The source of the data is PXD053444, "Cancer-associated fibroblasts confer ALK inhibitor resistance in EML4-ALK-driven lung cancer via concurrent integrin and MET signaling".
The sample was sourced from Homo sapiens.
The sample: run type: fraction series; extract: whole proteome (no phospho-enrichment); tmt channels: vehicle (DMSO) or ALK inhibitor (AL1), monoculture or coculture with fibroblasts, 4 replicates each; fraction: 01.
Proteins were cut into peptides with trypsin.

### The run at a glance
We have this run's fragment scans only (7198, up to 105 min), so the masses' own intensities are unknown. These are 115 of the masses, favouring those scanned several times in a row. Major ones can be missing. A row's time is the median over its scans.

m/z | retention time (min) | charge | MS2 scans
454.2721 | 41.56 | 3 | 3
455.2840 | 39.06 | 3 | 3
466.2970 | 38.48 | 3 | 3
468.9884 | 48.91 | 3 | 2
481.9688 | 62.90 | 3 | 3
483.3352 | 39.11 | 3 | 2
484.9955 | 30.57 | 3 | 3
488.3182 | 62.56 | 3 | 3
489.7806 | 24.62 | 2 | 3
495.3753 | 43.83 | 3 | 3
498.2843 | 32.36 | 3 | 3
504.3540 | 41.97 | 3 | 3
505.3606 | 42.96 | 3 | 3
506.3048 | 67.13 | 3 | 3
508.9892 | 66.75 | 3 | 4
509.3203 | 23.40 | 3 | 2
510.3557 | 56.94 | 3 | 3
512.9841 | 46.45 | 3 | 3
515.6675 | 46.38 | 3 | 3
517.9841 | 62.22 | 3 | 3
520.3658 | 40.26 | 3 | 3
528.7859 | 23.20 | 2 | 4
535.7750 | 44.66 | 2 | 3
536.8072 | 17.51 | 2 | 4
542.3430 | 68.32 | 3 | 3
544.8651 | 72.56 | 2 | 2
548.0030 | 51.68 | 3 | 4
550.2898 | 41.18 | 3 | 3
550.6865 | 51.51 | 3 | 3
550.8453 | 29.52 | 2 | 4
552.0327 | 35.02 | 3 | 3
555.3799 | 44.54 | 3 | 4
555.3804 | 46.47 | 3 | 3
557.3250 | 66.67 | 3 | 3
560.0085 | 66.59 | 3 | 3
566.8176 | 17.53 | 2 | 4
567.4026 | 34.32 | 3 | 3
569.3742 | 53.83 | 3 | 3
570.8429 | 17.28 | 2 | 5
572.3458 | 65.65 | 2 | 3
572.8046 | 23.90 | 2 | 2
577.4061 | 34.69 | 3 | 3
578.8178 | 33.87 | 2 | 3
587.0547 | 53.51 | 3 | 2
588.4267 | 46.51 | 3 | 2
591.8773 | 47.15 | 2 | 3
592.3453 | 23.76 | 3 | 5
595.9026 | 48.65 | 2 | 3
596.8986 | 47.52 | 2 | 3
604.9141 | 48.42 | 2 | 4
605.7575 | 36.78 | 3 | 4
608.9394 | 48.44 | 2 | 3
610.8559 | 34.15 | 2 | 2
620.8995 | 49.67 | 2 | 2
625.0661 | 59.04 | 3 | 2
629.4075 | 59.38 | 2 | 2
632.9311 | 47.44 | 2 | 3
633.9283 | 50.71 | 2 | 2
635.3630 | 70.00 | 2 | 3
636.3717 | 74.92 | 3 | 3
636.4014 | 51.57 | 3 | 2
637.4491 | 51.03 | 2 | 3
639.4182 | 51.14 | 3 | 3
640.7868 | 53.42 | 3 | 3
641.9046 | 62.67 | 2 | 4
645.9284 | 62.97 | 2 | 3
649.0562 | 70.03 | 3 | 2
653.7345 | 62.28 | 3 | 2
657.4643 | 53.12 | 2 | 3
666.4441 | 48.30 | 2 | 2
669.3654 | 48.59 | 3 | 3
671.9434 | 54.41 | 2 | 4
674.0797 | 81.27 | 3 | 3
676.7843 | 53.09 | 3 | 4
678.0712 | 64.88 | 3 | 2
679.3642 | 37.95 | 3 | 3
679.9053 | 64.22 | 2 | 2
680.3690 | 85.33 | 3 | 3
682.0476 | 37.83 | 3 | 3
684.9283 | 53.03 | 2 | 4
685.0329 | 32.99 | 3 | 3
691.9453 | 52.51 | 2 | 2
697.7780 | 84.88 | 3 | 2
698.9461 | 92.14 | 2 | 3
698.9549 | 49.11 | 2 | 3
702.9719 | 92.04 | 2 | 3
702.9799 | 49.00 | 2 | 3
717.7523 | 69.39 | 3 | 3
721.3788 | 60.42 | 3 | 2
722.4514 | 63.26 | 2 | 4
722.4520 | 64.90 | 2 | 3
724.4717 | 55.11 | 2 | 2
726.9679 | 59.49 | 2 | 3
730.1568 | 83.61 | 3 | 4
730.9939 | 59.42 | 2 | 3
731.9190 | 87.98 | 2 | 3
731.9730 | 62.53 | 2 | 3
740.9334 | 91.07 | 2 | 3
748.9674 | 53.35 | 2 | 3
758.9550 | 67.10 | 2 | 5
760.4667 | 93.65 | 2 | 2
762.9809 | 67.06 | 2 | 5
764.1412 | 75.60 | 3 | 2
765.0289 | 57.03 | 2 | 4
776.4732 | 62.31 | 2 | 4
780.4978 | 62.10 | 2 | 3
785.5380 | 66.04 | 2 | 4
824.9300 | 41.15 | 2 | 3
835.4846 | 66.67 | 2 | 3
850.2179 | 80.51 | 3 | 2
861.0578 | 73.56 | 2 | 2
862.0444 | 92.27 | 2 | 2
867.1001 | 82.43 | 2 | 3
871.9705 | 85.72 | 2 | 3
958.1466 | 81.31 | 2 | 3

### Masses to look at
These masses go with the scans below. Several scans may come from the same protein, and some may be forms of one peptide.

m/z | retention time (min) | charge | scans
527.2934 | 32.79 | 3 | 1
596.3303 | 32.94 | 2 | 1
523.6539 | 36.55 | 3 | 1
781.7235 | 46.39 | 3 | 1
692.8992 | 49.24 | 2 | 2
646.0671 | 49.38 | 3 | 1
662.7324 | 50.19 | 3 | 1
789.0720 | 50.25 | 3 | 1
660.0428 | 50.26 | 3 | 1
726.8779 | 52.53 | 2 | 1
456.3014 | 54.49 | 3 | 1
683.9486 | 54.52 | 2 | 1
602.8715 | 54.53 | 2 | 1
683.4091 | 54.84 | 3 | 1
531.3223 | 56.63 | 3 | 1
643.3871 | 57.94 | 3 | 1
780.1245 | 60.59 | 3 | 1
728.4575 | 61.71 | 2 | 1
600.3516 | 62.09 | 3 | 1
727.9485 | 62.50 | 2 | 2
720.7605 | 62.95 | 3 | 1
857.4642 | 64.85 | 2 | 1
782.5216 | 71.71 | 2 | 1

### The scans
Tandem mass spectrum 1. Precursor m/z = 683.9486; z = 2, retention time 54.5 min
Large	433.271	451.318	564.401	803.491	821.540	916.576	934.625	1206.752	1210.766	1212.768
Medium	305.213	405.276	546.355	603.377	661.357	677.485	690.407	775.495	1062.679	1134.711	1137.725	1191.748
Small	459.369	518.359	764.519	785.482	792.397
Proposed peptide: [+304.2071]-QLGSILK[+304.2071] (confidence 99%)
Protein: Exportin-1 (XPO1, O14980)
Explained peaks: y(1) 451.318 | y(2) 564.401 | y(3) 677.485 | y(4) 764.519 | y(5) 821.540 | y(6) 934.625 | b(1) 433.271 | b(2) 546.355 | b(3) 603.377 | b(4) 690.407 | b(5) 803.491 | b(6) 916.576 | b(5)-18 785.482 | a(1) 405.276 | a(2) 518.359 | a(5) 775.495 | whole tag 305.213

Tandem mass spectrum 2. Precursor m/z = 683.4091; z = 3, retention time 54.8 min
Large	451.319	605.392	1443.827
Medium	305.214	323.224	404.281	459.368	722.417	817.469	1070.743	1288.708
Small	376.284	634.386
Proposed peptide: [+304.2071]-VMVITRNLPDPGK[+304.2071] (confidence 90%)
Protein: Sister chromatid cohesion protein PDS5 homolog B (PDS5B, Q9NTI5)
Explained peaks: y(1) 451.319 | y(3) 605.392 | y(5) 817.469 | b(1) 404.281 | b(3) 634.386 | b(10) 1443.827 | b(10)(2+) 722.417 | a(1) 376.284 | whole tag 305.214

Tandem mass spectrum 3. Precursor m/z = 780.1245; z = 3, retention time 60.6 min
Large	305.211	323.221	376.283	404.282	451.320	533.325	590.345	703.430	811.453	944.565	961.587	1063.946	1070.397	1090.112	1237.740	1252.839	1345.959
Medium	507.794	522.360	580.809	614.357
Proposed peptide: [+304.2071]-VEGLQAQALYPWRAK[+304.2071] (confidence 99%)
Protein: Intersectin-1 (ITSN1, Q15811)
Explained peaks: y(1) 451.320 | y(2) 522.360 | y(5) 961.587 | y(7) 1237.740 | b(1) 404.282 | b(2) 533.325 | b(3) 590.345 | b(4) 703.430 | y(5)-17 944.565 | a(1) 376.283

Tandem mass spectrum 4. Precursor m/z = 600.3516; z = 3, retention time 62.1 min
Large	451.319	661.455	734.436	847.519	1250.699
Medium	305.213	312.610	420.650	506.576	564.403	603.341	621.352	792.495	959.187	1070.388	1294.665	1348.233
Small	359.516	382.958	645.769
Proposed peptide: [+304.2071]-TQSILC[+57.0215]MPIK[+304.2071] (confidence 99%)
Protein: cGMP-specific 3',5'-cyclic phosphodiesterase (PDE5A, O76074)
Explained peaks: y(1) 451.319 | y(2) 564.403 | y(3) 661.455 | y(4) 792.495 | b(3) 621.352 | b(4) 734.436 | b(5) 847.519 | b(3)-18 603.341 | whole tag 305.213

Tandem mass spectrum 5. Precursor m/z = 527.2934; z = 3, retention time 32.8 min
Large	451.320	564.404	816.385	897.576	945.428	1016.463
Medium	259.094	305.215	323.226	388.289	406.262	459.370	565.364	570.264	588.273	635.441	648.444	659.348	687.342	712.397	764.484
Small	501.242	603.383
Proposed peptide: RESQSVEEALK[+304.2071] (confidence 99%)
Protein: GMP synthase [glutamine-hydrolyzing] (GMPS, P49915)
Explained peaks: y(1) 451.320 | y(2) 564.404 | y(3) 635.441 | y(4) 764.484 | b(4) 501.242 | b(5) 588.273 | b(6) 687.342 | b(7) 816.385 | b(8) 945.428 | b(9) 1016.463 | b(5)-18 570.264 | a(6) 659.348 | int EE 259.094 | whole tag 305.215

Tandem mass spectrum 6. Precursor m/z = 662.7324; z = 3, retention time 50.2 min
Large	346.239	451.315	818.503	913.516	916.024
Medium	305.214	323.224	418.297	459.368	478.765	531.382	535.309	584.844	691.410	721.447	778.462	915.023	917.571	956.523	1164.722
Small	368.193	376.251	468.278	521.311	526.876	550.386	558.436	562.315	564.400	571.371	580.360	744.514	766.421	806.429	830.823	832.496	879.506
Proposed peptide: [+304.2071]-LIC[+57.0215]QHIVPGNVK[+304.2071] (confidence 99%)
Protein: Midasin (MDN1, Q9NU22)
Explained peaks: y(1) 451.315 | y(2) 550.386 | y(4) 721.447 | y(5) 818.503 | y(6) 917.571 | b(1) 418.297 | b(2) 531.382 | b(3) 691.410 | b(5) 956.523 | b(5)(2+) 478.765 | b(6)(2+) 535.309 | b(7)(2+) 584.844 | int VPGN 368.193 | whole tag 305.214

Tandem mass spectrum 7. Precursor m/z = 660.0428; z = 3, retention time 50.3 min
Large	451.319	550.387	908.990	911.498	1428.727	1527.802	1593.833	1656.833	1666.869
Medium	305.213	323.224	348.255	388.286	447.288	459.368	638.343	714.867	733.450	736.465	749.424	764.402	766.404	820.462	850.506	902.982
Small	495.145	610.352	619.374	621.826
Proposed peptide: [+304.2071]-AAYRAYQNWVK[+304.2071] (confidence 99%)
Protein: Endothelin-converting enzyme 1 (ECE1, P42892)
Explained peaks: y(1) 451.319 | y(2) 550.387 | y(3) 736.465 | y(4) 850.506 | b(2) 447.288 | b(3) 610.352 | b(8)(2+) 621.826 | b(9) 1428.727 | b(9)(2+) 714.867 | b(10) 1527.802 | b(10)(2+) 764.402 | b(4)-17 749.424 | b(5)-17 820.462 | a(1) 348.255 | whole tag 305.213

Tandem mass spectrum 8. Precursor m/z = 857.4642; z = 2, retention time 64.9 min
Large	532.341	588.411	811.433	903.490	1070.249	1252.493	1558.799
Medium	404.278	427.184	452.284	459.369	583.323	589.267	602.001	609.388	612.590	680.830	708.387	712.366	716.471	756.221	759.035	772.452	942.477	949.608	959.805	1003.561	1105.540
Proposed peptide: [+304.2071]-FMEVMYGTK[+304.2071] (confidence 99%)
Protein: Endothelin-converting enzyme 1 (ECE1, P42892)
Explained peaks: y(3) 609.388 | y(4) 772.452 | y(5) 903.490 | b(1) 452.284 | b(2) 583.323 | b(3) 712.366 | b(4) 811.433 | b(5) 942.477 | b(6) 1105.540

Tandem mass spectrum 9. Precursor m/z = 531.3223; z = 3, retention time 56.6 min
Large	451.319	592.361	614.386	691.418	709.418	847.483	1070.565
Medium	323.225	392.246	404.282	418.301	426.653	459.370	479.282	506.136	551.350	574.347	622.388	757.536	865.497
Proposed peptide: [+304.2071]-SSLVSSLYK[+304.2071] (confidence 99%)
Protein: Hyccin (HYCC1, Q9BYI3)
Explained peaks: y(1) 451.319 | y(2) 614.386 | b(1) 392.246 | b(2) 479.282 | b(3) 592.361 | b(4) 691.418 | b(6) 865.497 | b(3)-18 574.347 | b(6)-18 847.483

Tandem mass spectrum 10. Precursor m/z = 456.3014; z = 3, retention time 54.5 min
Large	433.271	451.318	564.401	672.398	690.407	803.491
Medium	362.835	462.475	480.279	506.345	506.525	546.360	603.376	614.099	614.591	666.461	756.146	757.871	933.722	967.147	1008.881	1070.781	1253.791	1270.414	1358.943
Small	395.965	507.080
The same neutral mass as scan 1, at another charge and at about the same time. Shared peaks include that scan's b(1), b(3), b(4), b(5), y(1) and y(2).
Proposed peptide: [+304.2071]-QLGSILK[+304.2071] (confidence 99%)
Protein: Exportin-1 (XPO1, O14980)
Explained peaks: y(1) 451.318 | y(2) 564.401 | b(1) 433.271 | b(3) 603.376 | b(4) 690.407 | b(5) 803.491 | b(4)-18 672.398

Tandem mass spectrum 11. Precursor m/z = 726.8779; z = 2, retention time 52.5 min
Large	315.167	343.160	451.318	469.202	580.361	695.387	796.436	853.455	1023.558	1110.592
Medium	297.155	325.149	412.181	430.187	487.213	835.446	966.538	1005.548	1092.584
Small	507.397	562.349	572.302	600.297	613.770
Proposed peptide: none found

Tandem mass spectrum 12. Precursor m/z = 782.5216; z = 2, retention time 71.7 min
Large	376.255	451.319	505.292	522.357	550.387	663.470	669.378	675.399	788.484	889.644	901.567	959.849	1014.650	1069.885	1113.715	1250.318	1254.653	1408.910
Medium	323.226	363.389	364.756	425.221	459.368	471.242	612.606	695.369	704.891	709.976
Proposed peptide: [+304.2071]-AEGILLLVK[+304.2071] (confidence 99%)
Protein: Protein mono-ADP-ribosyltransferase PARP4 (PARP4, Q9UKK3)
Explained peaks: y(1) 451.319 | y(2) 550.387 | y(3) 663.470 | y(5) 889.644 | b(1) 376.255 | b(2) 505.292 | b(4) 675.399 | b(5) 788.484 | b(6) 901.567 | b(7) 1014.650 | b(8) 1113.715

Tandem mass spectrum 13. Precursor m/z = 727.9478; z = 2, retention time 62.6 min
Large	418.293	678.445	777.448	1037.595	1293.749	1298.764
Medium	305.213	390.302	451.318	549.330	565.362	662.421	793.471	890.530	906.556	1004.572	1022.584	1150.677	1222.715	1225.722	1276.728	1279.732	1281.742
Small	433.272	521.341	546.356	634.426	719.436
Proposed peptide: [+304.2071]-LMLDLNK[+304.2071] (confidence 99%)
Protein: Trifunctional enzyme subunit beta, mitochondrial (HADHB, P55084)
Explained peaks: y(1) 451.318 | y(2) 565.362 | y(3) 678.445 | y(4) 793.471 | y(5) 906.556 | y(6) 1037.595 | b(1) 418.293 | b(3) 662.421 | b(4) 777.448 | b(5) 890.530 | b(6) 1004.572 | a(1) 390.302 | a(2) 521.341 | a(3) 634.426 | precursor-17(2+) 719.436 | whole tag 305.213

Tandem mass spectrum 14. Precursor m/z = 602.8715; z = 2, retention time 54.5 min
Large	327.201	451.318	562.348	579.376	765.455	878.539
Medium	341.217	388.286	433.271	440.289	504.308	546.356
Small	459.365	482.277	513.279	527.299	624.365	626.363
Proposed peptide: VLNLWQK[+304.2071] (confidence 95%)
Protein: SR-related and CTD-associated factor 4 (SCAF4, O95104) (or a close relative)
Explained peaks: y(1) 451.318 | y(2) 579.376 | y(3) 765.455 | y(4) 878.539 | b(3) 327.201 | b(4) 440.289 | b(5) 626.363 | y(2)-17 562.348 | int LNL 341.217 | int LNLW 527.299

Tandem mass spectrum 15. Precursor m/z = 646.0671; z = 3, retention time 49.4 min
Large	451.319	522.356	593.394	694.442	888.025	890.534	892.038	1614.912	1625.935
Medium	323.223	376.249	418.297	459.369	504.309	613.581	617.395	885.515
Proposed peptide: [+304.2071]-AQLRELNITAAK[+304.2071] (confidence 99%)
Protein: Small ribosomal subunit protein eS7 (RPS7, P62081)
Explained peaks: y(1) 451.319 | y(2) 522.356 | y(3) 593.394 | y(4) 694.442 | b(1) 376.249 | b(2) 504.309 | b(3) 617.395 | b(5)-17 885.515

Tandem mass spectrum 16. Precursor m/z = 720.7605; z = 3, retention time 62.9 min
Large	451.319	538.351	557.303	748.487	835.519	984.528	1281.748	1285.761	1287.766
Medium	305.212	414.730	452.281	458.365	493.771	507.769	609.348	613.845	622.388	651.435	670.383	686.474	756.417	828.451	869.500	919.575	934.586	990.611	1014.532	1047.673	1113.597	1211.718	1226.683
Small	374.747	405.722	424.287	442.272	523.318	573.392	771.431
Proposed peptide: [+304.2071]-HEVTGWVLVSPLSK[+304.2071] (confidence 99%)
Protein: Insulin-like growth factor-binding protein 7 (IGFBP7, Q16270)
Explained peaks: y(1) 451.319 | y(2) 538.351 | y(3) 651.435 | y(4) 748.487 | y(4)(2+) 374.747 | y(5) 835.519 | y(6) 934.586 | y(7) 1047.673 | b(1) 442.272 | b(3) 670.383 | b(4) 771.431 | b(5) 828.451 | b(5)(2+) 414.730 | b(6) 1014.532 | b(6)(2+) 507.769 | b(7) 1113.597 | b(7)(2+) 557.303 | b(8) 1226.683 | b(8)(2+) 613.845 | b(5)-18(2+) 405.722 | whole tag 305.212

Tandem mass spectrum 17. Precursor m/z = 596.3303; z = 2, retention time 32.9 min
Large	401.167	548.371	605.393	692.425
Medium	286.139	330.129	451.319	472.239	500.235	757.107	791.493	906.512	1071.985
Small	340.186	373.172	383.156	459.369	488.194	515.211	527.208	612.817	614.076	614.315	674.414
Proposed peptide: no confident match

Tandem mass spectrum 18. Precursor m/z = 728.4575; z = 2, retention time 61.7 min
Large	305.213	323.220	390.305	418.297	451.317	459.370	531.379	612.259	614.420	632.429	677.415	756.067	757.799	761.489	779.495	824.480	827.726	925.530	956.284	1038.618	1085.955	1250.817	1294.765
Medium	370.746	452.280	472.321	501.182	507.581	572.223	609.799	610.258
Proposed peptide: [+304.2071]-ILTFPEK[+304.2071] (confidence 98%)
Protein: DNA-directed RNA polymerase III subunit RPC1 (POLR3A, O14802)
Explained peaks: y(1) 451.317 | y(3) 677.415 | y(4) 824.480 | y(5) 925.530 | y(6) 1038.618 | b(1) 418.297 | b(2) 531.379 | b(3) 632.429 | b(4) 779.495 | b(3)-18 614.420 | b(4)-18 761.489 | a(1) 390.305 | whole tag 305.213

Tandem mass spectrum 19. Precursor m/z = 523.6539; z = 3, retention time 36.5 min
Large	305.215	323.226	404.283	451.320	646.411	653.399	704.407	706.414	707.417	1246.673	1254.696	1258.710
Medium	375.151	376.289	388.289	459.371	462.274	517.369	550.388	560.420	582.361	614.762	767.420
Proposed peptide: [+304.2071]-VIENRAMK[+304.2071] (confidence 99%)
Protein: Tropomyosin beta chain (TPM2, P07951) (or a close relative)
Explained peaks: y(1) 451.320 | y(2) 582.361 | y(3) 653.399 | y(5)(2+) 462.274 | b(1) 404.283 | b(2) 517.369 | b(3) 646.411 | a(1) 376.289 | whole tag 305.215

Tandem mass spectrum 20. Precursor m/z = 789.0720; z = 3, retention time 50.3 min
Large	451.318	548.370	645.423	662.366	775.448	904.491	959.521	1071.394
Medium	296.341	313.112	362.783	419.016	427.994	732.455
Proposed peptide: [+304.2071]-EDILENEDEQNSPPK[+304.2071] (confidence 99%)
Protein: Sister chromatid cohesion protein PDS5 homolog B (PDS5B, Q9NTI5)
Explained peaks: y(1) 451.318 | y(2) 548.370 | y(3) 645.423 | y(4) 732.455 | b(3) 662.366 | b(4) 775.448 | b(5) 904.491

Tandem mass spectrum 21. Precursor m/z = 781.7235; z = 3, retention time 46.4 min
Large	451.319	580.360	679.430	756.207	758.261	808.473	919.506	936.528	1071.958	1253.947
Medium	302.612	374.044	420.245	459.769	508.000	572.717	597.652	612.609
Proposed peptide: [+304.2071]-DHEDYNSELQEVEK[+304.2071] (confidence 90%)
Protein: Nesprin-1 (SYNE1, Q8NF91)
Explained peaks: y(1) 451.319 | y(2) 580.360 | y(3) 679.430 | y(4) 808.473 | y(5) 936.528 | b(1) 420.245 | y(5)-17 919.506 | y(5)-18(2+) 459.769

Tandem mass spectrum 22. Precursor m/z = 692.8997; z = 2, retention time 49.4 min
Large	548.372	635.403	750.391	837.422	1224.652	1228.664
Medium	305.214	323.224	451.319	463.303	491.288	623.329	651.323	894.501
Proposed peptide: [+304.2071]-QSETSPK[+304.2071] (confidence 90%)
Protein: Natural killer cell receptor 2B4 (CD244, Q9BZW8)
Explained peaks: y(1) 451.319 | y(2) 548.372 | y(3) 635.403 | b(4) 750.391 | b(5) 837.422 | whole tag 305.214

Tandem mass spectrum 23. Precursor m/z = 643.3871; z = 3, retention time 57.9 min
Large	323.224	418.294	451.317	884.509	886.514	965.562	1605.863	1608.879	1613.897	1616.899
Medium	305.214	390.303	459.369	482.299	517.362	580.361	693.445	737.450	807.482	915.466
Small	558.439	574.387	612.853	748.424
Proposed peptide: [+304.2071]-LVGYLDRNLEK[+304.2071] (confidence 99%)
Protein: Prosaposin (PSAP, P07602)
Explained peaks: y(1) 451.317 | y(2) 580.361 | y(3) 693.445 | y(4) 807.482 | y(5)(2+) 482.299 | b(1) 418.294 | b(2) 517.362 | b(3) 574.387 | b(4) 737.450 | b(6) 965.562 | a(1) 390.303 | whole tag 305.214

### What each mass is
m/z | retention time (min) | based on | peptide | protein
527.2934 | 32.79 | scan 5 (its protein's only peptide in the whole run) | RESQSVEEALK[+304.2071] | GMPS (rests on one peptide)
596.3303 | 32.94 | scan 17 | unknown | -
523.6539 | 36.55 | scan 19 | [+304.2071]-VIENRAMK[+304.2071] | TPM2 (or a close relative)
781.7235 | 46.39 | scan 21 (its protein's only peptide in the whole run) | [+304.2071]-DHEDYNSELQEVEK[+304.2071] | SYNE1 (rests on one peptide)
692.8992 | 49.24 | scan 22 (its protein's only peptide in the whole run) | [+304.2071]-QSETSPK[+304.2071] | CD244 (rests on one peptide)
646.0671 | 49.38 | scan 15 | [+304.2071]-AQLRELNITAAK[+304.2071] | RPS7
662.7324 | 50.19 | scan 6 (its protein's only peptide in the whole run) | [+304.2071]-LIC[+57.0215]QHIVPGNVK[+304.2071] | MDN1 (rests on one peptide)
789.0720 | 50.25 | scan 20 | [+304.2071]-EDILENEDEQNSPPK[+304.2071] | PDS5B
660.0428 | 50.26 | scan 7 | [+304.2071]-AAYRAYQNWVK[+304.2071] | ECE1
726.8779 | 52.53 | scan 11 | unknown | -
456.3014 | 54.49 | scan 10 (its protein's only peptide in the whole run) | [+304.2071]-QLGSILK[+304.2071] | XPO1 (rests on one peptide)
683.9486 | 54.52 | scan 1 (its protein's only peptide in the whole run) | [+304.2071]-QLGSILK[+304.2071] | XPO1 (rests on one peptide)
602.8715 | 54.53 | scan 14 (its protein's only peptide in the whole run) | VLNLWQK[+304.2071] | SCAF4 (or a close relative) (rests on one peptide)
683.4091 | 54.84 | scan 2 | [+304.2071]-VMVITRNLPDPGK[+304.2071] | PDS5B
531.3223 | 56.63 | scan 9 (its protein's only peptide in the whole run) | [+304.2071]-SSLVSSLYK[+304.2071] | HYCC1 (rests on one peptide)
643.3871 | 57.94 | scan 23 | [+304.2071]-LVGYLDRNLEK[+304.2071] | PSAP
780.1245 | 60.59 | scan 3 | [+304.2071]-VEGLQAQALYPWRAK[+304.2071] | ITSN1
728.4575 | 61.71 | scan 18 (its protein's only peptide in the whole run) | [+304.2071]-ILTFPEK[+304.2071] | POLR3A (rests on one peptide)
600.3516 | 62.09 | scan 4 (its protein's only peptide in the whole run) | [+304.2071]-TQSILC[+57.0215]MPIK[+304.2071] | PDE5A (rests on one peptide)
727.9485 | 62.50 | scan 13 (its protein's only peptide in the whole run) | [+304.2071]-LMLDLNK[+304.2071] | HADHB (rests on one peptide)
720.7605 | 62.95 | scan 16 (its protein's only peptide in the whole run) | [+304.2071]-HEVTGWVLVSPLSK[+304.2071] | IGFBP7 (rests on one peptide)
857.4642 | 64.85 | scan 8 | [+304.2071]-FMEVMYGTK[+304.2071] | ECE1
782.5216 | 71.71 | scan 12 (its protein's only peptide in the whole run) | [+304.2071]-AEGILLLVK[+304.2071] | PARP4 (rests on one peptide)

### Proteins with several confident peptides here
- Scans 2 and 20: 2 peptides of Sister chromatid cohesion protein PDS5 homolog B (PDS5B, Q9NTI5). These scans cover residues 529-541 and 1272-1286 of its 1447 residues.
- Scans 7 and 8: 2 peptides of Endothelin-converting enzyme 1 (ECE1, P42892). These scans cover residues 417-425 and 677-687 of its 770 residues.